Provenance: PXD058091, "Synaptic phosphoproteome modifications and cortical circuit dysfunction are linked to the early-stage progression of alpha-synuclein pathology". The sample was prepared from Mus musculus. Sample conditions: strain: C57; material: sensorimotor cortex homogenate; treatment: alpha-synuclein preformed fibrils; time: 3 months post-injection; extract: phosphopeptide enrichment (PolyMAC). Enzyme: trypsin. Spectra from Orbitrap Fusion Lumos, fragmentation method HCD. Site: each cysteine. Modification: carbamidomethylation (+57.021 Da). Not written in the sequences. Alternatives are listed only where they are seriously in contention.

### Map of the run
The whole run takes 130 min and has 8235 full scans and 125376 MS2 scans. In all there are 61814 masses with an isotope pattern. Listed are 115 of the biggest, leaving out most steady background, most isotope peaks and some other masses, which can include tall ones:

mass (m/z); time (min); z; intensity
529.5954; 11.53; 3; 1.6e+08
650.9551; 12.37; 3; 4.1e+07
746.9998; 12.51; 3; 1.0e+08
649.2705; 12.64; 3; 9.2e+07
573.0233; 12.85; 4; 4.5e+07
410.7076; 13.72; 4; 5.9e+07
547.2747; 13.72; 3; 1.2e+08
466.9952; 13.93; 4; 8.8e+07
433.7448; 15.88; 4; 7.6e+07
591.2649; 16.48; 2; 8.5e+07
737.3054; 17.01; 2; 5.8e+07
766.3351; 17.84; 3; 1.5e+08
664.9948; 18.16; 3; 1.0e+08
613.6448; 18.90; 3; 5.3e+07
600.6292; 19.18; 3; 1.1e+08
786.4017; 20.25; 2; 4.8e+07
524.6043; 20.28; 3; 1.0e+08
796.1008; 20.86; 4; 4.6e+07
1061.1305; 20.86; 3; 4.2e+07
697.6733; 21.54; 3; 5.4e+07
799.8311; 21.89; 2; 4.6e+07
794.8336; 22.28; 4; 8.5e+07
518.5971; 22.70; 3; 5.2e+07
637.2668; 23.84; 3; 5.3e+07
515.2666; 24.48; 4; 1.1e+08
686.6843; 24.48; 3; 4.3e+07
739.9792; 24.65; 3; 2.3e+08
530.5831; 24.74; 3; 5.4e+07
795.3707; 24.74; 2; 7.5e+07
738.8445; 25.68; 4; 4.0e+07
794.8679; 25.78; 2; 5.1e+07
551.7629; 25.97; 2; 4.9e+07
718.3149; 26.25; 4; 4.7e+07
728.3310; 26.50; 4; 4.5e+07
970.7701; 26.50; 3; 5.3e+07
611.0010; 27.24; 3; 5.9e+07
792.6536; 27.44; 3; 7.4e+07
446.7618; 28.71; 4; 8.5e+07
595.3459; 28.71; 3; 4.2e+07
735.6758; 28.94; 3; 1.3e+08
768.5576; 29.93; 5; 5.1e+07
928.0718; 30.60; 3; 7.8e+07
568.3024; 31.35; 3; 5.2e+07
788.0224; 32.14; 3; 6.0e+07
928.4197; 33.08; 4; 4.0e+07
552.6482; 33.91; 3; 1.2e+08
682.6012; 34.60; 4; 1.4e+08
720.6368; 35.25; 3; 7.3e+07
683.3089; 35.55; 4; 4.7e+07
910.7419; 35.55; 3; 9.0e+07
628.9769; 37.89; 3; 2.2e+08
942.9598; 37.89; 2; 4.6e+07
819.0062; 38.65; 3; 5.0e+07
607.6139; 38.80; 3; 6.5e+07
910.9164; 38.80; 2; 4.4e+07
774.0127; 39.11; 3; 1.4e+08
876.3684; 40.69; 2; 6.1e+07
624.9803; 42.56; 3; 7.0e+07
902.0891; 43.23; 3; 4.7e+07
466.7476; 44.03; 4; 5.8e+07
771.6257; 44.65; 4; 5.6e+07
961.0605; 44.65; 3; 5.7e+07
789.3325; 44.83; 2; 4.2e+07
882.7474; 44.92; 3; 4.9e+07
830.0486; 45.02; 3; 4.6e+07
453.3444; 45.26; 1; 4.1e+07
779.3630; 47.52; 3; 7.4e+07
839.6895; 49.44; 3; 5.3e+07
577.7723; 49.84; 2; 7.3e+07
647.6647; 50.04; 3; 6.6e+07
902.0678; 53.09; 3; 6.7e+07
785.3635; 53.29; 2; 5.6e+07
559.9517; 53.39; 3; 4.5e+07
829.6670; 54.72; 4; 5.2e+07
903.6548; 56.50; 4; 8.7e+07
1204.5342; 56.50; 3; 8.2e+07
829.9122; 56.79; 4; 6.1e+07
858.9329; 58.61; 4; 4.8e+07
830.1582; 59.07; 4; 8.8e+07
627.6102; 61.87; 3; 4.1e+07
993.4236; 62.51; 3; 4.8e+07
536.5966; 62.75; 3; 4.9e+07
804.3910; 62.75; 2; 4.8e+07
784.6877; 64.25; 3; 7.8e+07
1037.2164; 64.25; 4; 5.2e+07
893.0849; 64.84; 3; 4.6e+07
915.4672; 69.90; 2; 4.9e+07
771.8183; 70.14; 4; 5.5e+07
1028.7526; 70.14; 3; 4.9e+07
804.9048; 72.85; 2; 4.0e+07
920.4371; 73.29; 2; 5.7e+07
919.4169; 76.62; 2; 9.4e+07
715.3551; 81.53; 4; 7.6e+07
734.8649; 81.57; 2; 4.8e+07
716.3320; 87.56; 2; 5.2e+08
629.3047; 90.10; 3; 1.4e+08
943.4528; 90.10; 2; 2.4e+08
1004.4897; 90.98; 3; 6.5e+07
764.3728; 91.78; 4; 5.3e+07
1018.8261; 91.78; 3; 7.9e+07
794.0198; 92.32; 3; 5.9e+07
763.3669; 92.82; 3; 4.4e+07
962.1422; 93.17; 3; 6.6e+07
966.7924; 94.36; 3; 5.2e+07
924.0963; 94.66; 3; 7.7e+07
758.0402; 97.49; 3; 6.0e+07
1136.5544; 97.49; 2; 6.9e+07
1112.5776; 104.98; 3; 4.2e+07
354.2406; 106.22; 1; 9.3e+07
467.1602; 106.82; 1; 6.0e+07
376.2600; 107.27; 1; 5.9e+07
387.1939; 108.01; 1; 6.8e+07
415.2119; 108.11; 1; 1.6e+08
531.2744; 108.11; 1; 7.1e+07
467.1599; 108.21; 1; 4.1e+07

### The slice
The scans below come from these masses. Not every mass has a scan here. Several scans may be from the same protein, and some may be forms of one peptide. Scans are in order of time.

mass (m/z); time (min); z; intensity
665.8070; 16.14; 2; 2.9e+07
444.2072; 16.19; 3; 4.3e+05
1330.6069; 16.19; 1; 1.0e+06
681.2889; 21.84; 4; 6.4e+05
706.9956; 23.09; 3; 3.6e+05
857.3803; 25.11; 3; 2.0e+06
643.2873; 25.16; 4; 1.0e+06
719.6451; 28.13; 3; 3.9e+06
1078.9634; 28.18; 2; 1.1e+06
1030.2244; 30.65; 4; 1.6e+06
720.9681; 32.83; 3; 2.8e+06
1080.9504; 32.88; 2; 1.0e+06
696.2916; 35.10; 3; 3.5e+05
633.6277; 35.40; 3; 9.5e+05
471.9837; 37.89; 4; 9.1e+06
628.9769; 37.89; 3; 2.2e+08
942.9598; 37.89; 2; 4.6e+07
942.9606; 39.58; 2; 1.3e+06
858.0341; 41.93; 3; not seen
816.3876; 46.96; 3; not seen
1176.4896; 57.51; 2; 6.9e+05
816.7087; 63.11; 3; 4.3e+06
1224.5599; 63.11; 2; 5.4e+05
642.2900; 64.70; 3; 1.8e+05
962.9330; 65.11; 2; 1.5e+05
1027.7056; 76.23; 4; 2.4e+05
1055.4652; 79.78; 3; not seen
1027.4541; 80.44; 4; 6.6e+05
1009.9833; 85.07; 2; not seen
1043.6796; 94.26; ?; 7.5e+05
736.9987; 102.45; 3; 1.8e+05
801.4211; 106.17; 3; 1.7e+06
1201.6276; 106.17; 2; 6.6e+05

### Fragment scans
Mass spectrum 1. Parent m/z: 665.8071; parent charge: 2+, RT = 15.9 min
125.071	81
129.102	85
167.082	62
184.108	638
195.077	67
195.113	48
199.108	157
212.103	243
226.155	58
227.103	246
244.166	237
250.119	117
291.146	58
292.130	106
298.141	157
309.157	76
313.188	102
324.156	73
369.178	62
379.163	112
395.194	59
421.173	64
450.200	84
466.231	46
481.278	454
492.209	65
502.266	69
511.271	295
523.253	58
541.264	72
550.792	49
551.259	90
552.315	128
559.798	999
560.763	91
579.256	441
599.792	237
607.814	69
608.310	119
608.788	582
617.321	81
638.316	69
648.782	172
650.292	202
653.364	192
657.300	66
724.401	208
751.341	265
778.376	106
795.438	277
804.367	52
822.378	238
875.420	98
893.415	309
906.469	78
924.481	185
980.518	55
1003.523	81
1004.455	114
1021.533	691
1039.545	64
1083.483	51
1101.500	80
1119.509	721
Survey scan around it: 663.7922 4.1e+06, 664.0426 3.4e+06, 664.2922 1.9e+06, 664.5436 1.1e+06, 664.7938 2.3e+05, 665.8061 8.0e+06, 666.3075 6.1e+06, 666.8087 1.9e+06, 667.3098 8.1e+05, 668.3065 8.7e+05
Candidate sequences:
  NPPEAATAPAS(ph)PK (0.99)
Protein: Neural cell adhesion molecule 1 (Ncam1, P13595)
Annotated peaks: 244.166 = y2 | 579.256 = y5 | 650.292 = y6 | 751.341 = y7 | 822.378 = y8 | 893.415 = y9 | 1119.509 = y11 | 608.788 = y12^2 | 212.103 = b2 | 309.157 = b3 | 129.102 = y1-18 | 226.155 = y2-18 | 313.188 = y3-98 | 481.278 = y5-98 | 552.315 = y6-98 | 653.364 = y7-98 | 724.401 = y8-98 | 804.367 = y8-18 | 795.438 = y9-98 | 924.481 = y10-98 | 1004.455 = y10-18 | 1021.533 = y11-98 | 1101.500 = y11-18 | 511.271 = y11-98^2 | 551.259 = y11-18^2 | 559.798 = y12-98^2 | 195.077 = b2-17 | 291.146 = b3-18 | 292.130 = b3-17 | 421.173 = b4-17 | 492.209 = b5-17 | 184.108 = a2 | 657.300 = precursor-17^2 | 195.113 = int(PP) | 199.108 = int(PE-28) | 227.103 = int(PE) | 298.141 = int(PEA) | 324.156 = int(PPE) | 369.178 = int(PEAA) | 395.194 = int(PPEA) | 466.231 = int(PPEAA) | 541.264 = int(PEAATA)

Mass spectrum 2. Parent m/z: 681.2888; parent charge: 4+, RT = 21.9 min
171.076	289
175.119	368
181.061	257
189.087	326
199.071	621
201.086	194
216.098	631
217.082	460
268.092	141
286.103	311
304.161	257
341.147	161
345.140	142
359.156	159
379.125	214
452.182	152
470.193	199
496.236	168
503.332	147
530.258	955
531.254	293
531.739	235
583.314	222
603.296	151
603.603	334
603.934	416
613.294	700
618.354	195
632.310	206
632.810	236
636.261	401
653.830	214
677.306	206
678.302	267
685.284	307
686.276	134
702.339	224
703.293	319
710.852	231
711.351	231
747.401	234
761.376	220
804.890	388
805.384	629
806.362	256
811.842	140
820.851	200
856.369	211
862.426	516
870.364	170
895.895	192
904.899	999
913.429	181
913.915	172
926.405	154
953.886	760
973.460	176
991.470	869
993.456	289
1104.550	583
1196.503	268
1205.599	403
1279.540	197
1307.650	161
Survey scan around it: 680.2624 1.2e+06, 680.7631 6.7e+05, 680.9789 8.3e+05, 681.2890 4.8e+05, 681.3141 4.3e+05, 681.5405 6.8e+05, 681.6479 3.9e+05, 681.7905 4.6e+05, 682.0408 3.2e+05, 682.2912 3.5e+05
Candidate sequences:
  SQEGTAEIPAECQEEHSKT(ph)PEER (0.95)
Protein: 182 kDa tankyrase-1-binding protein (Tnks1bp1, P58871)
Annotated peaks: 175.119 = y1 | 304.161 = y2 | 530.258 = y4 | 926.405 = y7 | 953.886 = y15^2 | 636.261 = y15^3 | 216.098 = b2 | 345.140 = b3 | 703.293 = b7 | 913.429 = b9 | 613.294 = y5-98 | 820.851 = y13-98^2 | 856.369 = y14-98^2 | 904.899 = y15-98^2 | 199.071 = b2-17 | 685.284 = b7-18 | 359.156 = int(EGTA)
Looks chimeric with: ESSESTNTTIEDEDTKVR (3+, m/z 680.98): 217.082 = b2 | 503.332 = y4 | 618.354 = y5 | 747.401 = y6 | 862.426 = y7 | 991.470 = y8 | 1104.550 = y9 | 1205.599 = y10

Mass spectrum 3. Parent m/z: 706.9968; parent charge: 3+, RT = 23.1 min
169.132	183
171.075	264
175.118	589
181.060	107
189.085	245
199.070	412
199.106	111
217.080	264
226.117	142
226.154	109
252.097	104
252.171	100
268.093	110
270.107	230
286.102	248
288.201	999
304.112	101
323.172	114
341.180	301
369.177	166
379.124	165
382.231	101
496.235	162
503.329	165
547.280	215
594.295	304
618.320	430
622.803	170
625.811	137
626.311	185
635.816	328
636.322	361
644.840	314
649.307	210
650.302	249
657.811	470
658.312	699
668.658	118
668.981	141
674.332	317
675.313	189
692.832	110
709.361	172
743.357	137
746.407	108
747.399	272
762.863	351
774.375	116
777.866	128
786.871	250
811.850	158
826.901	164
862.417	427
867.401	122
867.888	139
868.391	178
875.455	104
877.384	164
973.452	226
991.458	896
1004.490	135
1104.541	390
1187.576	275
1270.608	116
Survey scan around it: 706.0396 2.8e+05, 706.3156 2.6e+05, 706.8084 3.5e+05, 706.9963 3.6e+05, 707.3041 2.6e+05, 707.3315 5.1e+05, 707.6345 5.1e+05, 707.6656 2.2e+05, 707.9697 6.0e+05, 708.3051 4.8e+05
Candidate sequences:
  DGPVKPQS(ph)PEEEKAGSDLR (0.99)
Protein: Zinc transporter SLC39A7 (Slc39a7, Q31125)
Annotated peaks: 175.118 = y1 | 288.201 = y2 | 547.280 = y5 | 618.320 = y6 | 746.407 = y7 | 875.455 = y8 | 1004.490 = y9 | 811.850 = y14^2 | 270.107 = b3 | 369.177 = b4 | 650.302 = y12-98^2 | 762.863 = y14-98^2 | 826.901 = y15-98^2 | 252.097 = b3-18 | 867.401 = b17-98^2 | 341.180 = a4 | 674.332 = precursor-98^3

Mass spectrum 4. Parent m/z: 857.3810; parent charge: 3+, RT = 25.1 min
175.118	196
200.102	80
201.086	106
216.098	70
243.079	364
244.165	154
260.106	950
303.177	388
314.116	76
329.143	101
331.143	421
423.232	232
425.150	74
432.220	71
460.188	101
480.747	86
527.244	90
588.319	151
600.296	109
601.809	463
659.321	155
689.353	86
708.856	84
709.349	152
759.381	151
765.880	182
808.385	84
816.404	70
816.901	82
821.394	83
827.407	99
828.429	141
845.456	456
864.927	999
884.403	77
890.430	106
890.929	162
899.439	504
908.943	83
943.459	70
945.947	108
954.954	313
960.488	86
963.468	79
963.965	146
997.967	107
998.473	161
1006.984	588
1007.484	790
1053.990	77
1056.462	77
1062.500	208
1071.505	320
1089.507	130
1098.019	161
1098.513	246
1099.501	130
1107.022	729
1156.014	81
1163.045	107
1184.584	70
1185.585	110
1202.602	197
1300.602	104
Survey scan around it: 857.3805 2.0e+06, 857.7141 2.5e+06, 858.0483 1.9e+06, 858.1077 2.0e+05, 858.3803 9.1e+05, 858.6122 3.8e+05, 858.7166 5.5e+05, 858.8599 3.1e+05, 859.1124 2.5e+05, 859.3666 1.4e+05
Candidate sequences:
  MQAESQS(ph)PTNVDLEDKEREQR (0.99)
Protein: 182 kDa tankyrase-1-binding protein (Tnks1bp1, P58871)
Annotated peaks: 175.118 = y1 | 303.177 = y2 | 432.220 = y3 | 588.319 = y4 | 845.456 = y6 | 423.232 = y6^2 | 960.488 = y7 | 480.747 = y7^2 | 1202.602 = y9 | 601.809 = y9^2 | 659.321 = y10^2 | 708.856 = y11^2 | 765.880 = y12^2 | 816.404 = y13^2 | 864.927 = y14^2 | 1156.014 = y19^2 | 260.106 = b2 | 331.143 = b3 | 460.188 = b4 | 828.429 = y6-17 | 943.459 = y7-17 | 1071.505 = y8-18 | 1184.584 = y9-18 | 1185.585 = y9-17 | 1300.602 = y10-17 | 899.439 = y15-98^2 | 963.468 = y16-98^2 | 1006.984 = y17-98^2 | 1107.022 = y19-98^2 | 243.079 = b2-17 | 314.116 = b3-17 | 200.102 = int(QA) | 201.086 = int(AE) | 216.098 = int(SQ) | 329.143 = int(QAE) | 527.244 = int(PTNVD) | 816.901 = y13^2 isotope | 963.965 = y16-98^2 isotope | 1007.484 = y17-98^2 isotope

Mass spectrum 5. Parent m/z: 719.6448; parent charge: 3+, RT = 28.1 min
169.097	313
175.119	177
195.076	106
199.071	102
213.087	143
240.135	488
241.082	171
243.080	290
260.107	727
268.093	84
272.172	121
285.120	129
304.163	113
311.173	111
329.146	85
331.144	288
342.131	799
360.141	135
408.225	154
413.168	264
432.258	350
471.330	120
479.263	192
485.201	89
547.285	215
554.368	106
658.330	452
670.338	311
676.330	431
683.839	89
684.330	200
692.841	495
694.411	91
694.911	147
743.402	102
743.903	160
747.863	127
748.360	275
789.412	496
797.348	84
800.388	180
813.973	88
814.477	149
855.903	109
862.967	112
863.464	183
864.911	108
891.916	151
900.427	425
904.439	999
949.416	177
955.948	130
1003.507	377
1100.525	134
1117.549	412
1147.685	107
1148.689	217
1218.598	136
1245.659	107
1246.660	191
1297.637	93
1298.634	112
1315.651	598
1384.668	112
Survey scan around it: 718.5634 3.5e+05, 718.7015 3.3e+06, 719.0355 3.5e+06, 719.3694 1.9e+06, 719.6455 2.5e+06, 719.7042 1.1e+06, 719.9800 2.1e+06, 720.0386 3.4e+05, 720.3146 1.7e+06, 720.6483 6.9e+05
Compared with scan 4, the neutral mass is about 413.21 Da lighter. The peaks in common include scan 4's b2, b3 and y1. Moved by the same mass, divided by the ion's charge: scan 4's y6 to 432.258 (y3 here), y7 to 547.285 (y4 here), y9 to 789.412 (y6 here), y14^2 to 658.330 (y11^2 here), y19^2 to 949.416 (y16^2 here).
Candidate sequences:
  MQAESQS(ph)PTNVDLEDKER (0.98)
Protein: 182 kDa tankyrase-1-binding protein (Tnks1bp1, P58871)
Annotated peaks: 175.119 = y1 | 304.163 = y2 | 432.258 = y3 | 547.285 = y4 | 676.330 = y5 | 789.412 = y6 | 904.439 = y7 | 1003.507 = y8 | 1117.549 = y9 | 1218.598 = y10 | 1315.651 = y11 | 658.330 = y11^2 | 949.416 = y16^2 | 260.107 = b2 | 331.144 = b3 | 1100.525 = y9-17 | 1297.637 = y11-18 | 1298.634 = y11-17 | 1384.668 = y12-98 | 692.841 = y12-98^2 | 797.348 = y13-17^2 | 800.388 = y14-98^2 | 864.911 = y15-98^2 | 900.427 = y16-98^2 | 243.080 = b2-17 | 329.146 = int(QAE)

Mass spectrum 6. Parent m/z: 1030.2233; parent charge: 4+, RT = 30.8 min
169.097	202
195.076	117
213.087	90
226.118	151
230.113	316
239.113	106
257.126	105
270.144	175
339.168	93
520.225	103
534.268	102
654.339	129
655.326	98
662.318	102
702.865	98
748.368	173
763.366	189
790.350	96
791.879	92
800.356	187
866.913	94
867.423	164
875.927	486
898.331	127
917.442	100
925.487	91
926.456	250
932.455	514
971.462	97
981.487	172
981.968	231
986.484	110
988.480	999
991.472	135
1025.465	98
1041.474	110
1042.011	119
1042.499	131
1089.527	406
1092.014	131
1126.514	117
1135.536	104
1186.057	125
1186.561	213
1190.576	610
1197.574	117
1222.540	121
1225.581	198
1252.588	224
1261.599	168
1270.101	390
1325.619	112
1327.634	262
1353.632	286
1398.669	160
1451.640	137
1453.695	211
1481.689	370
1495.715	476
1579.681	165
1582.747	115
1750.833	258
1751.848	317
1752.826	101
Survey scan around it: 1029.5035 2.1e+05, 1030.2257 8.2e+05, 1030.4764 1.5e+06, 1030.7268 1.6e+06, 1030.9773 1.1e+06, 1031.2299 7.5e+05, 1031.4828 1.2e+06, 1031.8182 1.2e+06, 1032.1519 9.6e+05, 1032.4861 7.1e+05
Candidate sequences:
  TQS(ph)EESRPQSLQQPATSTTETPASPAHTTPQTQNTSGR (0.55)
  TQSEES(ph)RPQSLQQPATSTTETPASPAHTTPQTQNTSGR (0.40)
Localization is not certain.
Protein: Cyclic AMP-dependent transcription factor ATF-2 (Atf2, P16951)
Annotated peaks, taking the likeliest candidate: 534.268 = y5 | 662.318 = y6 | 763.366 = y7 | 988.480 = y9 | 1089.527 = y10 | 1190.576 = y11 | 1327.634 = y12 | 1398.669 = y13 | 1495.715 = y14 | 748.368 = y14^2 | 1582.747 = y15 | 791.879 = y15^2 | 1750.833 = y17 | 875.927 = y17^2 | 926.456 = y18^2 | 1092.014 = y21^2 | 1135.536 = y22^2 | 1186.057 = y23^2 | 1270.101 = y25^2 | 932.455 = y27^3 | 230.113 = b2 | 898.331 = b7 | 1451.640 = b12 | 1579.681 = b13 | 790.350 = b13^2 | 971.462 = y9-17 | 655.326 = y12-18^2 | 866.913 = y17-18^2 | 867.423 = y17-17^2 | 917.442 = y18-18^2 | 981.968 = y19-18^2 | 1126.514 = y22-18^2 | 1261.599 = y25-17^2 | 1325.619 = y26-17^2 | 213.087 = b2-17 | 800.356 = b7-98 | 1025.465 = b9-98 | 1225.581 = b11-98 | 1353.632 = b12-98 | 1481.689 = b13-98 | 169.097 = int(PA) | 226.118 = int(PQ) | 239.113 = int(HT) | 257.126 = int(QQ) | 270.144 = int(PAT) | 1186.561 = y23^2 isotope | 1751.848 = y17 isotope

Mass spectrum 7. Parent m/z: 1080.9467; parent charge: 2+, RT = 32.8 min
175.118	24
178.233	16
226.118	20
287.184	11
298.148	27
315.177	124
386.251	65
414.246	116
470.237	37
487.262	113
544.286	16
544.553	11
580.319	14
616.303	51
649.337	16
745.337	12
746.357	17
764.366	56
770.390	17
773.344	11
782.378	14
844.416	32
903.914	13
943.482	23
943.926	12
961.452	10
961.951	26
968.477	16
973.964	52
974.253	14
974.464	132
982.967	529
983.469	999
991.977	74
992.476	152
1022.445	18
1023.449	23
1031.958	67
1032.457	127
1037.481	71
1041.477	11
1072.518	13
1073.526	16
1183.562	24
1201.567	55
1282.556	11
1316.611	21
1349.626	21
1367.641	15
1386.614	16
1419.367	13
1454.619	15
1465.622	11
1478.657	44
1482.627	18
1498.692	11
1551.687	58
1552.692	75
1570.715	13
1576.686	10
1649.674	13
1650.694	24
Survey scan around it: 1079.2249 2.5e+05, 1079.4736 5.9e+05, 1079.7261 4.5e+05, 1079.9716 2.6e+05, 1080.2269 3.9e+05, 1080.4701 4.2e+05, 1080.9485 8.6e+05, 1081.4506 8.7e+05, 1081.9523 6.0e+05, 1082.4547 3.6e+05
Candidate sequences:
  ASRVPS(ph)S(ph)DEEVVEEPQSR (0.99)
Protein: 182 kDa tankyrase-1-binding protein (Tnks1bp1, P58871)
Annotated peaks: 175.118 = y1 | 487.262 = y4 | 616.303 = y5 | 745.337 = y6 | 844.416 = y7 | 943.482 = y8 | 1072.518 = y9 | 1201.567 = y10 | 1316.611 = y11 | 315.177 = b3 | 414.246 = b4 | 470.237 = y4-17 | 1183.562 = y10-18 | 1649.674 = y14-98 | 298.148 = b3-17 | 580.319 = b6-98 | 287.184 = a3 | 386.251 = a4 | 1031.958 = precursor-98^2 | 1032.457 = precursor-98^2 isotope | 1073.526 = y9 isotope

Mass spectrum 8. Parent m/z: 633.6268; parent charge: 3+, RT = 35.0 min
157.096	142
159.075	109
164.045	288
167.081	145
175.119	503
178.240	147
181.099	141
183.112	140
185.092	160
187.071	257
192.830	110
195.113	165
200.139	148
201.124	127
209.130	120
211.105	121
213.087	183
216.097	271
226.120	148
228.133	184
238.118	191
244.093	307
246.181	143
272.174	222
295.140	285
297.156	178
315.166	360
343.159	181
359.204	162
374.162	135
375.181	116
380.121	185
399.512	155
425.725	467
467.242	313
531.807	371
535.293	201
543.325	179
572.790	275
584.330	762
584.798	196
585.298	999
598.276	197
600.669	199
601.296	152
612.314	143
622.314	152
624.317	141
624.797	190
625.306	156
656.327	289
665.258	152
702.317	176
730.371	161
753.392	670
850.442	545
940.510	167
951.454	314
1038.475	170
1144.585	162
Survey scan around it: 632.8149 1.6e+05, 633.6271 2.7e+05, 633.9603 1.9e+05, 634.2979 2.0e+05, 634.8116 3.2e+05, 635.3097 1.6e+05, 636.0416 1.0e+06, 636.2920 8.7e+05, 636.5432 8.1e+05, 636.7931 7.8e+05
Candidate sequences:
  GEGVSQVGPGT(ph)PPAPESPR (0.95)
Protein: 182 kDa tankyrase-1-binding protein (Tnks1bp1, P58871)
Annotated peaks: 175.119 = y1 | 272.174 = y2 | 359.204 = y3 | 585.298 = y5 | 753.392 = y7 | 850.442 = y8 | 425.725 = y8^2 | 187.071 = b2 | 244.093 = b3 | 343.159 = b4 | 467.242 = y9-98^2 | 1144.585 = y12-98 | 572.790 = y12-98^2 | 951.454 = b11-98 | 159.075 = a2 | 216.097 = a3 | 315.166 = a4 | 157.096 = int(GV) | 167.081 = int(SP-18) | 185.092 = int(SP) | 195.113 = int(PP) | 200.139 = int(QV-28) | 228.133 = int(QV)

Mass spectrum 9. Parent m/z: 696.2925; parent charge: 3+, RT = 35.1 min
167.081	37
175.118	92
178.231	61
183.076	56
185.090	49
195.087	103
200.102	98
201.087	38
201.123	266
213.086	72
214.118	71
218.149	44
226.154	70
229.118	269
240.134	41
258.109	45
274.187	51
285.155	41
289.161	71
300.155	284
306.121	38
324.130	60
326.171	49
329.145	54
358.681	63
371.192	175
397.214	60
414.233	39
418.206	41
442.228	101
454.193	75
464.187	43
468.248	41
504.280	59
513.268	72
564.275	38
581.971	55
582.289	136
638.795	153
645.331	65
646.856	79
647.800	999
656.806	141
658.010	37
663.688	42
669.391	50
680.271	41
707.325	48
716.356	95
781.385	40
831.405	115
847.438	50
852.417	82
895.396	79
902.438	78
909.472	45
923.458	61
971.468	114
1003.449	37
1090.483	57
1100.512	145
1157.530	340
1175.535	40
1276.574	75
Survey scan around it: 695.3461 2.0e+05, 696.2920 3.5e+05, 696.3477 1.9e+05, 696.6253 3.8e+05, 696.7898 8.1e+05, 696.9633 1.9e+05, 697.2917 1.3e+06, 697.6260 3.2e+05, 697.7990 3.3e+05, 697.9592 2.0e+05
Candidate sequences:
  AQSSAMHSVSSMS(ph)PDTEVR (0.75)
  AQSSAMHSVSS(ph)MSPDTEVR (0.15)
  AQSSAMHSVS(ph)SMSPDTEVR (0.05)
Localization is not certain.
Protein: Tyrosine-protein phosphatase non-receptor type 1 (Ptpn1, P35821)
Annotated peaks, taking the likeliest candidate: 175.118 = y1 | 274.187 = y2 | 504.280 = y4 | 716.356 = y6 | 358.681 = y6^2 | 200.102 = b2 | 1003.449 = y9-98 | 1090.483 = y10-98 | 1276.574 = y12-98 | 638.795 = y12-98^2 | 707.325 = y13-98^2 | 895.396 = y17-98^2 | 183.076 = b2-17

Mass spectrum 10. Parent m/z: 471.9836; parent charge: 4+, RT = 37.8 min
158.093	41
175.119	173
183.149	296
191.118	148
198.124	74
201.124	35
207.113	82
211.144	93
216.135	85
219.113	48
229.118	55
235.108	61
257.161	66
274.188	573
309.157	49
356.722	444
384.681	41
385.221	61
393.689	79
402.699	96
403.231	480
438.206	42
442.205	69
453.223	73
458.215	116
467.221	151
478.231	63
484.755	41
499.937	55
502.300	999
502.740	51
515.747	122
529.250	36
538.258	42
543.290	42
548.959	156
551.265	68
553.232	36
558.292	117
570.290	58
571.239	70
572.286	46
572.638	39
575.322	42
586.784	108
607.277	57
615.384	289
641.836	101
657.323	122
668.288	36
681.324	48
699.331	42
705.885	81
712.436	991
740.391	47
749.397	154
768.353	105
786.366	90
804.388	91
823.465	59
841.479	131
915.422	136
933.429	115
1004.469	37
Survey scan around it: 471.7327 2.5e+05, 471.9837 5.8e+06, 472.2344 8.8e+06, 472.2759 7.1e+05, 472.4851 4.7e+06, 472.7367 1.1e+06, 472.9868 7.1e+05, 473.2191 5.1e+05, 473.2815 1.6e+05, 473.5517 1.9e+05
Candidate sequences:
  AAFSKDES(ph)KEPIVEVR (0.95)
Protein: Neural cell adhesion molecule 1 (Ncam1, P13595)
Annotated peaks: 175.119 = y1 | 274.188 = y2 | 403.231 = y3 | 502.300 = y4 | 615.384 = y5 | 712.436 = y6 | 356.722 = y6^2 | 841.479 = y7 | 158.093 = y1-17 | 257.161 = y2-17 | 385.221 = y3-18 | 823.465 = y7-18 | 641.836 = y11-98^2 | 705.885 = y12-98^2 | 749.397 = y13-98^2 | 538.258 = b10-98^2 | 586.784 = b11-98^2 | 183.149 = int(PI-28) | 191.118 = int(AF-28) | 198.124 = int(SK-18) | 201.124 = int(VE-28) | 207.113 = int(FS-28) | 211.144 = int(PI) | 216.135 = int(SK) | 219.113 = int(AF) | 229.118 = int(VE) | 235.108 = int(FS) | 478.231 = int(FSKD)

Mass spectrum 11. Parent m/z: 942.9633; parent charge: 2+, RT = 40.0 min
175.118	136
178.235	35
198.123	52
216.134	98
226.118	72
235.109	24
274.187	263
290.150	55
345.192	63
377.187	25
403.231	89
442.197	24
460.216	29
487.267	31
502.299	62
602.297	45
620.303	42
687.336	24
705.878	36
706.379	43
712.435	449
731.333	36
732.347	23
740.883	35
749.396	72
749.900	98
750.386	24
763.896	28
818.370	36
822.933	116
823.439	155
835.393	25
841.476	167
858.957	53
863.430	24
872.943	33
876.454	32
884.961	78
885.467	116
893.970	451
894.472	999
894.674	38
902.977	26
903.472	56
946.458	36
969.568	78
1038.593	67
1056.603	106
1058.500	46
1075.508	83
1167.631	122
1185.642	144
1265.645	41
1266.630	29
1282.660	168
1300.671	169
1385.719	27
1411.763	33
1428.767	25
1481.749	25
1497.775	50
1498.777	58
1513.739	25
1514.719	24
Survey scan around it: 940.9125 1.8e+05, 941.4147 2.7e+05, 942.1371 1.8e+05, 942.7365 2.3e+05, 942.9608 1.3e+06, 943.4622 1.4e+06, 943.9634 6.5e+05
The same neutral mass as scan 10, in a different charge state, but 2 min later. A modification may sit on another residue here, which would move the fragments between the two sites. Recurring here: scan 10's y1, y2, y3, y4, y6 and y7.
Candidate sequences:
  AAFS(ph)KDESKEPIVEVR (0.98)
Protein: Neural cell adhesion molecule 1 (Ncam1, P13595)
Annotated peaks: 175.118 = y1 | 274.187 = y2 | 403.231 = y3 | 502.299 = y4 | 712.435 = y6 | 841.476 = y7 | 969.568 = y8 | 1056.603 = y9 | 1185.642 = y10 | 1300.671 = y11 | 1428.767 = y12 | 290.150 = b3 | 1038.593 = y9-18 | 1167.631 = y10-18 | 1282.660 = y11-18 | 705.878 = y12-18^2 | 706.379 = y12-17^2 | 1497.775 = y13-98 | 749.396 = y13-98^2 | 822.933 = y14-98^2 | 487.267 = b5-98 | 602.297 = b6-98 | 731.333 = b7-98 | 818.370 = b8-98 | 946.458 = b9-98 | 1075.508 = b10-98 | 1513.739 = b14-98 | 893.970 = precursor-98^2 | 198.123 = int(SK-18) | 216.134 = int(SK) | 749.900 = y13-98^2 isotope | 823.439 = y14-98^2 isotope | 1498.777 = y13-98 isotope

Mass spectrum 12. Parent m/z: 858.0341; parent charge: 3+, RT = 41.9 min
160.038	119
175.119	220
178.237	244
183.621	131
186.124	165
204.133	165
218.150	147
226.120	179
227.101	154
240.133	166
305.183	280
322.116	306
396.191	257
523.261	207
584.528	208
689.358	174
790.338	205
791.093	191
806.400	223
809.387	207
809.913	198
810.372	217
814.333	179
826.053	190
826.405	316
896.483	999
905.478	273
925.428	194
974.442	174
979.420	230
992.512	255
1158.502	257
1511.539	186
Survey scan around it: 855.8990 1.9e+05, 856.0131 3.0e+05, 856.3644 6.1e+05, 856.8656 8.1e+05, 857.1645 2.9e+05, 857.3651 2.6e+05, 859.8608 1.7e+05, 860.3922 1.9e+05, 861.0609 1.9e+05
Candidate sequences: unknown

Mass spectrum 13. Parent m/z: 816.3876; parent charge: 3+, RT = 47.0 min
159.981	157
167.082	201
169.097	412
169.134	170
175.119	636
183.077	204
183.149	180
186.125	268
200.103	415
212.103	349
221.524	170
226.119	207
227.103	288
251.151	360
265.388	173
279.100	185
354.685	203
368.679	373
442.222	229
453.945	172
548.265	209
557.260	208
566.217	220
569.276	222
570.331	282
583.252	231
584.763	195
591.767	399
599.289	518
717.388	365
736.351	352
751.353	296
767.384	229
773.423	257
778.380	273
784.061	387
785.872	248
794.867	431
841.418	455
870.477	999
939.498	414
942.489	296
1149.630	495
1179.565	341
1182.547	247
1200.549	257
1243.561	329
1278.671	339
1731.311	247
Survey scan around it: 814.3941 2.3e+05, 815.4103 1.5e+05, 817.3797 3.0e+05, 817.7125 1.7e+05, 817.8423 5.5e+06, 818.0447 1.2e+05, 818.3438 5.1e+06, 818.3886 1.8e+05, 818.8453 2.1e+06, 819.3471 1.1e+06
Candidate sequences:
  RGAQADHFTESPLS(ph)PGSQVQVR (0.80)
  RGAQADHFTES(ph)PLSPGSQVQVR (0.10)
Localization is not certain.
Protein: Alanyl-tRNA editing protein Aarsd1 (Aarsd1, Q3THG9)
Annotated peaks, taking the likeliest candidate: 175.119 = y1 | 773.423 = y7 | 870.477 = y8 | 599.289 = b6 | 736.351 = b7 | 368.679 = b7^2 | 557.260 = b10^2 | 1200.549 = b11 | 939.498 = y9-98 | 1149.630 = y11-98 | 1182.547 = b11-18 | 591.767 = b11-18^2

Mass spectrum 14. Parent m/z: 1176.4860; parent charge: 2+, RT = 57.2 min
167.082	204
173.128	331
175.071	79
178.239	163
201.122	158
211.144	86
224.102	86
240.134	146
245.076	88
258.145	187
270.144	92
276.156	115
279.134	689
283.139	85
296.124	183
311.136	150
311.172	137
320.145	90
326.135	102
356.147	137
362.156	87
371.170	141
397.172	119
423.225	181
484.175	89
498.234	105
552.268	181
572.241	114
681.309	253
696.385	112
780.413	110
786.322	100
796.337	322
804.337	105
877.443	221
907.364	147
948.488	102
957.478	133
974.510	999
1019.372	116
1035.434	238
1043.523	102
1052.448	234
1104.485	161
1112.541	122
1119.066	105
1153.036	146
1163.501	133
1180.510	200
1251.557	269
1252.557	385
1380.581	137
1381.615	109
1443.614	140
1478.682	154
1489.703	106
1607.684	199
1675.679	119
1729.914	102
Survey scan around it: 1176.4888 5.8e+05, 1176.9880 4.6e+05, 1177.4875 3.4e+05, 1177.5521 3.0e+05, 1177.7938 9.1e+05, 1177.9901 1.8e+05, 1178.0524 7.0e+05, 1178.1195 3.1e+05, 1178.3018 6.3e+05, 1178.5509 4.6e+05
Candidate sequences:
  SLSSGFS(ph)PEEAQQQDEEFEK (0.85)
  SLS(ph)SGFSPEEAQQQDEEFEK (0.05)
Localization is not certain.
Protein: 182 kDa tankyrase-1-binding protein (Tnks1bp1, P58871)
Annotated peaks, taking the likeliest candidate: 276.156 = y2 | 423.225 = y3 | 552.268 = y4 | 681.309 = y5 | 796.337 = y6 | 1052.448 = y8 | 1180.510 = y9 | 1251.557 = y10 | 1380.581 = y11 | 201.122 = b2 | 258.145 = y2-18 | 907.364 = y7-17 | 1035.434 = y8-17 | 1163.501 = y9-17 | 270.144 = b3-18 | 173.128 = a2 | 356.147 = int(PEE) | 1252.557 = y10 isotope

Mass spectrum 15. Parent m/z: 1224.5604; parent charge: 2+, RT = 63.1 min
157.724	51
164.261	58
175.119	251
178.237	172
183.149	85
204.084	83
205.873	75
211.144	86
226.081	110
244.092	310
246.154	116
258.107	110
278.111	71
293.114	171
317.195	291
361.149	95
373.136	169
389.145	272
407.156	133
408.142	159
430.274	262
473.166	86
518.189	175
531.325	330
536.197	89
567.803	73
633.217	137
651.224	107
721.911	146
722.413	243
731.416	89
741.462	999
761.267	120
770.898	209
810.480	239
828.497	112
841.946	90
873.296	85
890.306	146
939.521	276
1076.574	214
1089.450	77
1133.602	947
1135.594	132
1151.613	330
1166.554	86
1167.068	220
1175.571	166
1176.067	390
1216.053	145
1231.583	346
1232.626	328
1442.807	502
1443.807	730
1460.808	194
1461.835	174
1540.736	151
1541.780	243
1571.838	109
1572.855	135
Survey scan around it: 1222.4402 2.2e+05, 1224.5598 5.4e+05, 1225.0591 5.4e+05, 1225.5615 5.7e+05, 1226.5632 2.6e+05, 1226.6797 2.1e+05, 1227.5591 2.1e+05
Candidate sequences:
  ENYEDQEPLVGHES(ph)PITLAAR (0.99)
Protein: 182 kDa tankyrase-1-binding protein (Tnks1bp1, P58871)
Annotated peaks: 175.119 = y1 | 246.154 = y2 | 317.195 = y3 | 430.274 = y4 | 531.325 = y5 | 741.462 = y7 | 1231.583 = y11 | 770.898 = y14^2 | 244.092 = b2 | 407.156 = b3 | 536.197 = b4 | 651.224 = b5 | 810.480 = y8-98 | 939.521 = y9-98 | 1076.574 = y10-98 | 1133.602 = y11-98 | 1442.807 = y14-98 | 721.911 = y14-98^2 | 226.081 = b2-18 | 389.145 = b3-18 | 518.189 = b4-18 | 633.217 = b5-18 | 761.267 = b6-18 | 1175.571 = precursor-98^2 | 1216.053 = precursor-17^2 | 183.149 = int(PL-28) | 211.144 = int(PL) | 258.107 = int(QE) | 278.111 = int(NY) | 293.114 = int(YE) | 373.136 = int(EDQ) | 408.142 = int(YED) | 722.413 = y14-98^2 isotope | 1176.067 = precursor-98^2 isotope | 1443.807 = y14-98 isotope

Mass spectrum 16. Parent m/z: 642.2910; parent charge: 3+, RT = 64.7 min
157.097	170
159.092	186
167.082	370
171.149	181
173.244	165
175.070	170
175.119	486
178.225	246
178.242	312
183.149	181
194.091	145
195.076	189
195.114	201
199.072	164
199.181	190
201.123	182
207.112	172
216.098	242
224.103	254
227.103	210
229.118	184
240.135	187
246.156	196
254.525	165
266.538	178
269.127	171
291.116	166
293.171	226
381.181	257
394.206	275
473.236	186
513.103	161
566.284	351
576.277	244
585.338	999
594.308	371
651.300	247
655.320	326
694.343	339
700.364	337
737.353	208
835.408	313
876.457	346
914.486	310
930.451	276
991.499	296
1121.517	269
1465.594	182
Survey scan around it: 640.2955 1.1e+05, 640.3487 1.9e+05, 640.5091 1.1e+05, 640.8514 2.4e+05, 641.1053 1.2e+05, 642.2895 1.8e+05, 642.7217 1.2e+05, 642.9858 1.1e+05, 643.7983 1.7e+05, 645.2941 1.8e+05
Candidate sequences:
  SSGSLS(ph)PGLETEDPLEAR (0.75)
  SSGS(ph)LSPGLETEDPLEAR (0.10)
  anything else (0.15)
Localization is not certain.
Protein: 182 kDa tankyrase-1-binding protein (Tnks1bp1, P58871)
Annotated peaks, taking the likeliest candidate: 175.119 = y1 | 246.156 = y2 | 585.338 = y5 | 293.171 = y5^2 | 700.364 = y6 | 930.451 = y8 | 175.070 = b2 | 655.320 = y12-17^2

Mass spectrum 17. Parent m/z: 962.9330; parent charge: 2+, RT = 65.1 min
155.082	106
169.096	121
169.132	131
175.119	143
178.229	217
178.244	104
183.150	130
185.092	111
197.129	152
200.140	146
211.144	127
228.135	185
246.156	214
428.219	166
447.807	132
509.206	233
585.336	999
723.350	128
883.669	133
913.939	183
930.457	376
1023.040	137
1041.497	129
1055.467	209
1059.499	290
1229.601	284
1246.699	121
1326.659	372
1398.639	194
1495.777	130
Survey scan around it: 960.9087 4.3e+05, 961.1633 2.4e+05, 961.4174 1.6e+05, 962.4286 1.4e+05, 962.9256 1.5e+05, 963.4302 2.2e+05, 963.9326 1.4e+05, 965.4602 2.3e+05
Candidate sequences:
  SSGSLS(ph)PGLETEDPLEAR (0.45)
  SSGS(ph)LSPGLETEDPLEAR (0.20)
  S(ph)SGSLSPGLETEDPLEAR (0.15)
  SS(ph)GSLSPGLETEDPLEAR (0.10)
Localization is not certain.
Protein: 182 kDa tankyrase-1-binding protein (Tnks1bp1, P58871)
Annotated peaks, taking the likeliest candidate: 175.119 = y1 | 246.156 = y2 | 585.336 = y5 | 930.457 = y8 | 1059.499 = y9 | 1229.601 = y11 | 1326.659 = y12 | 1041.497 = y9-18 | 913.939 = precursor-98^2 | 155.082 = int(PG) | 183.150 = int(PL-28) | 211.144 = int(PL)

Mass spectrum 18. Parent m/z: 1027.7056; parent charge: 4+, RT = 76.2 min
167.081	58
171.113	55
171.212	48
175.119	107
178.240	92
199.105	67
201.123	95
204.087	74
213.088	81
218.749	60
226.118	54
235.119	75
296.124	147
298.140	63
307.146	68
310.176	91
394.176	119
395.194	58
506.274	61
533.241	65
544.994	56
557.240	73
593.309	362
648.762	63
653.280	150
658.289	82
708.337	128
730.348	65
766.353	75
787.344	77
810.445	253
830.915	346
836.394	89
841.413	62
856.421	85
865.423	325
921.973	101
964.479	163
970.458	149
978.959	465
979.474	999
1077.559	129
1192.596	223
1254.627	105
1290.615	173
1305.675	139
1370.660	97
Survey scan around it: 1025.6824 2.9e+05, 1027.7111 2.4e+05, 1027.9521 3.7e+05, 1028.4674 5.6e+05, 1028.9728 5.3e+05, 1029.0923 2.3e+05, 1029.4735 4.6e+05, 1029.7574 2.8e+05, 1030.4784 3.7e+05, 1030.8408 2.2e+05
Candidate sequences:
  IRQPSIDLTDDDQTSSVPHSAISDIMS(ph)SDQETYSCK with an M+1 precursor (0.20)
  IRQPSIDLTDDDQTSSVPHSAISDIMSS(ph)DQETYSCK with an M+1 precursor (0.20)
  IRQPSIDLTDDDQTSSVPHSAIS(ph)DIMSSDQETYSCK with an M+1 precursor (0.05)
  anything else (0.55)
Localization is not certain.
Protein: Centrosomal protein of 170 kDa (Cep170, Q6A065), if the peptide is right
Annotated peaks, taking the likeliest candidate: 307.146 = y2 | 394.176 = y3 | 557.240 = y4 | 658.289 = y5 | 787.344 = y6 | 810.445 = b7 | 1254.627 = b11

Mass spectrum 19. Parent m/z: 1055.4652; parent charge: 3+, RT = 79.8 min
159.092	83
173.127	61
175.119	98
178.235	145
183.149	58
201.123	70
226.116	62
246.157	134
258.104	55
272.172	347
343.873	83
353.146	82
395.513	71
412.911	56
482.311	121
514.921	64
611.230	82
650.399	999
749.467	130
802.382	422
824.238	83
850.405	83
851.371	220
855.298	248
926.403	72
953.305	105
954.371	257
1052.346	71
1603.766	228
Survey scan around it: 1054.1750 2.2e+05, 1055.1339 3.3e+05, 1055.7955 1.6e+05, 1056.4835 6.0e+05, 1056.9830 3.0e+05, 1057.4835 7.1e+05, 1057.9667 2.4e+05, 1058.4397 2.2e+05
Candidate sequences: no reliable match

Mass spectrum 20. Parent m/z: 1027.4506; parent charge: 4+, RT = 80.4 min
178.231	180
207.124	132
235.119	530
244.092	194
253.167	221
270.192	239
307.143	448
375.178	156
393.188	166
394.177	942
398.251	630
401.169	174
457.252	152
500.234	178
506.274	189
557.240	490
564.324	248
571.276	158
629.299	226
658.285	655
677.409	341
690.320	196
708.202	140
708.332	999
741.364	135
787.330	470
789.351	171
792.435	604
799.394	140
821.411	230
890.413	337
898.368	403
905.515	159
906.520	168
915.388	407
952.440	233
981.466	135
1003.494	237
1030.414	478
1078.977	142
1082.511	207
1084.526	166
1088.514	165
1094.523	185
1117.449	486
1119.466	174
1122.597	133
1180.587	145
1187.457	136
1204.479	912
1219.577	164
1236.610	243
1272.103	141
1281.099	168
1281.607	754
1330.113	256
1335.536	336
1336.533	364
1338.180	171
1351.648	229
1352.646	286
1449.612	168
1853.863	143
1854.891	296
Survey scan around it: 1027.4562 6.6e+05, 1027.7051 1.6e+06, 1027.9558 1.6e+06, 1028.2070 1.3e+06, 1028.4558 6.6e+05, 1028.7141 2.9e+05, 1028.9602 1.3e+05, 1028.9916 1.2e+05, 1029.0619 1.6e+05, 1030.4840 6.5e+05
Candidate sequences:
  IRQPS(ph)IDLTDDDQTSSVPHSAISDIMSSDQETYSCK (0.99)
Protein: Centrosomal protein of 170 kDa (Cep170, Q6A065)
Annotated peaks: 307.143 = y2 | 394.177 = y3 | 557.240 = y4 | 658.285 = y5 | 787.330 = y6 | 915.388 = y7 | 1030.414 = y8 | 1117.449 = y9 | 1204.479 = y10 | 270.192 = b2 | 398.251 = b3 | 890.413 = b7 | 1003.494 = b8 | 1219.577 = b10 | 1449.612 = b12 | 789.351 = b13^2 | 1330.113 = b24^2 | 898.368 = y7-17 | 1187.457 = y10-17 | 253.167 = b2-17 | 564.324 = b5-98 | 677.409 = b6-98 | 792.435 = b7-98 | 905.515 = b8-98 | 1236.610 = b11-98 | 1351.648 = b12-98 | 1281.099 = b24-98^2 | 207.124 = int(PH-28) | 235.119 = int(PH) | 244.092 = int(DQ) | 393.188 = int(PHSA) | 506.274 = int(PHSAI) | 906.520 = b8-98 isotope | 1352.646 = b12-98 isotope

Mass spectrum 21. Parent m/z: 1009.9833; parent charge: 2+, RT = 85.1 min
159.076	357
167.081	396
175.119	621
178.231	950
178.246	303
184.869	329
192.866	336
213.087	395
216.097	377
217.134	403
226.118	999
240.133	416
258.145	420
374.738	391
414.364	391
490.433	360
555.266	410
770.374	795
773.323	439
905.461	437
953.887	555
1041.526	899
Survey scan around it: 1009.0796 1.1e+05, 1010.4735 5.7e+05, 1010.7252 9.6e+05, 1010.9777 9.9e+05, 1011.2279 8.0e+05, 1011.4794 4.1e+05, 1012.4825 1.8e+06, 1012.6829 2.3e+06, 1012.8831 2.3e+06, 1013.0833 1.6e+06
Candidate sequences: unidentified

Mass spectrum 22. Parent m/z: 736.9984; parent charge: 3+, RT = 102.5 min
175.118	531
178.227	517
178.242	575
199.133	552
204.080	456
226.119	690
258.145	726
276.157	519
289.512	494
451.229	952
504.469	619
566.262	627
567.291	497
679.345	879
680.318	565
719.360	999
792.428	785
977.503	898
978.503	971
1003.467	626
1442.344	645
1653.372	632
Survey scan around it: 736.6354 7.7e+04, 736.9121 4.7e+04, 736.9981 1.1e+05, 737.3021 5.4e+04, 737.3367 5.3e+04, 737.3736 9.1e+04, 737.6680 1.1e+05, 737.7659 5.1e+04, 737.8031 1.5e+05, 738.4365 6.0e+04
Candidate sequences:
  SNIS(ph)PNFNFMGQLLDFER (0.60)
  S(ph)NISPNFNFMGQLLDFER (0.30)
Localization is not certain.
Protein: Dual specificity protein phosphatase 7 (Dusp7, Q91Z46) (or a close relative)
Annotated peaks, taking the likeliest candidate: 175.118 = y1 | 451.229 = y3 | 226.119 = y3^2 | 566.262 = y4 | 679.345 = y5 | 792.428 = y6 | 977.503 = y8 | 1003.467 = b9-98 | 978.503 = y8 isotope

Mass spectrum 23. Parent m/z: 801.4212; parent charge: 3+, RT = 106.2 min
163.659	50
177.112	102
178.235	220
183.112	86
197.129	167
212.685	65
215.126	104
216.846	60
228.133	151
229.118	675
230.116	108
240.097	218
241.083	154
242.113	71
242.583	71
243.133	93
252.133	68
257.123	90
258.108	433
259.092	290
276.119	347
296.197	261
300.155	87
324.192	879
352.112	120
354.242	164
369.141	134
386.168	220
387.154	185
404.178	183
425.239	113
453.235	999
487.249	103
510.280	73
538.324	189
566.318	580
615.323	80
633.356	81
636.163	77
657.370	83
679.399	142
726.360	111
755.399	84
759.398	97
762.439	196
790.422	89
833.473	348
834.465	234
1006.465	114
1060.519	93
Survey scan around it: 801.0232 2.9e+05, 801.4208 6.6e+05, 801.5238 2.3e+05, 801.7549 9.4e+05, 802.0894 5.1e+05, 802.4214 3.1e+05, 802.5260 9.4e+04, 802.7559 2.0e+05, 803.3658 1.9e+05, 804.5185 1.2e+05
Candidate sequences:
  (pyro)-QIVEILTAYASAVGIGTTQVQQE (0.90)
Protein: MICOS complex subunit Mic60 (Immt, Q8CAQ8)
Annotated peaks: 276.119 = y2 | 404.178 = y3 | 1060.519 = y10 | 324.192 = b3 | 453.235 = b4 | 566.318 = b5 | 679.399 = b6 | 258.108 = y2-18 | 259.092 = y2-17 | 386.168 = y3-18 | 387.154 = y3-17 | 762.439 = b7-18 | 833.473 = b8-18 | 834.465 = b8-17 | 197.129 = a2 | 296.197 = a3 | 425.239 = a4 | 538.324 = a5 | 228.133 = int(QV) | 229.118 = int(VE) | 243.133 = int(EI) | 257.123 = int(QQ)

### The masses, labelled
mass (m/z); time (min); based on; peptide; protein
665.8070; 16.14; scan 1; NPPEAATAPAS(ph)PK; Ncam1
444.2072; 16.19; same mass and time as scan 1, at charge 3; NPPEAATAPAS(ph)PK; Ncam1
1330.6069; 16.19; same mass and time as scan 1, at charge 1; NPPEAATAPAS(ph)PK; Ncam1
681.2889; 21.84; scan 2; SQEGTAEIPAECQEEHSKT(ph)PEER; Tnks1bp1
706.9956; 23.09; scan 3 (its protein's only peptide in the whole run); DGPVKPQS(ph)PEEEKAGSDLR; Slc39a7 (rests on one peptide)
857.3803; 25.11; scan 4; MQAESQS(ph)PTNVDLEDKEREQR; Tnks1bp1
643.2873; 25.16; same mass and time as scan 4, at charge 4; MQAESQS(ph)PTNVDLEDKEREQR; Tnks1bp1
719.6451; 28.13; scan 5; MQAESQS(ph)PTNVDLEDKER; Tnks1bp1
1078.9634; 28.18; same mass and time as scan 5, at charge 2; MQAESQS(ph)PTNVDLEDKER; Tnks1bp1
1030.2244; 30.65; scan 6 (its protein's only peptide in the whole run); TQS(ph)EESRPQSLQQPATSTTETPASPAHTTPQTQNTSGR (site uncertain); Atf2 (rests on one peptide)
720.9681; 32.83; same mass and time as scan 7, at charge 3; ASRVPS(ph)S(ph)DEEVVEEPQSR; Tnks1bp1
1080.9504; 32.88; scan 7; ASRVPS(ph)S(ph)DEEVVEEPQSR; Tnks1bp1
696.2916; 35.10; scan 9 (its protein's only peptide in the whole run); AQSSAMHSVSSMS(ph)PDTEVR (site uncertain); Ptpn1 (rests on one peptide)
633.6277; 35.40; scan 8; GEGVSQVGPGT(ph)PPAPESPR; Tnks1bp1
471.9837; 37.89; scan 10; AAFSKDES(ph)KEPIVEVR; Ncam1
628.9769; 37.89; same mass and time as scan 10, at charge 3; AAFSKDES(ph)KEPIVEVR; Ncam1
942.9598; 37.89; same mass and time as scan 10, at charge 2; AAFSKDES(ph)KEPIVEVR; Ncam1
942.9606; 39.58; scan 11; AAFS(ph)KDESKEPIVEVR; Ncam1
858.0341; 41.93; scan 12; not assigned; -
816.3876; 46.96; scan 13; RGAQADHFTESPLS(ph)PGSQVQVR (site uncertain); Aarsd1
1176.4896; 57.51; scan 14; SLSSGFS(ph)PEEAQQQDEEFEK (site uncertain); Tnks1bp1
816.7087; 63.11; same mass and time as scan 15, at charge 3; ENYEDQEPLVGHES(ph)PITLAAR; Tnks1bp1
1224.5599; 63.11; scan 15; ENYEDQEPLVGHES(ph)PITLAAR; Tnks1bp1
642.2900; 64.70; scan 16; SSGSLS(ph)PGLETEDPLEAR (site uncertain); Tnks1bp1
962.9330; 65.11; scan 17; SSGSLS(ph)PGLETEDPLEAR (site uncertain); Tnks1bp1
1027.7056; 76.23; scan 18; IRQPSIDLTDDDQTSSVPHSAISDIMS(ph)SDQETYSCK with an M+1 precursor (only a guess); Cep170, if the peptide is right
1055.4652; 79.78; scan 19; not assigned; -
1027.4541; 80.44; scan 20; IRQPS(ph)IDLTDDDQTSSVPHSAISDIMSSDQETYSCK; Cep170
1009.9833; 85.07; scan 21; not assigned; -
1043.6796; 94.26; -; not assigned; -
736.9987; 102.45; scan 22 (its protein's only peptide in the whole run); SNIS(ph)PNFNFMGQLLDFER (site uncertain); Dusp7 (or a close relative) (rests on one peptide)
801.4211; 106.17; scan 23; (pyro)-QIVEILTAYASAVGIGTTQVQQE; Immt
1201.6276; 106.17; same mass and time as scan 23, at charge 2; (pyro)-QIVEILTAYASAVGIGTTQVQQE; Immt

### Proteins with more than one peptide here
- Scans 1, 10 and 11: 2 peptides of Neural cell adhesion molecule 1 (Ncam1, P13595). These scans cover residues 767-782 and 995-1007 of its 1115 residues.
- Scans 2, 4, 5, 7, 8, 14, 15, 16 and 17: 8 peptides of 182 kDa tankyrase-1-binding protein (Tnks1bp1, P58871). These scans cover residues 220-242, 523-541, 589-609, 974-993, 1057-1077, 1370-1387 and 1606-1623 of its 1720 residues.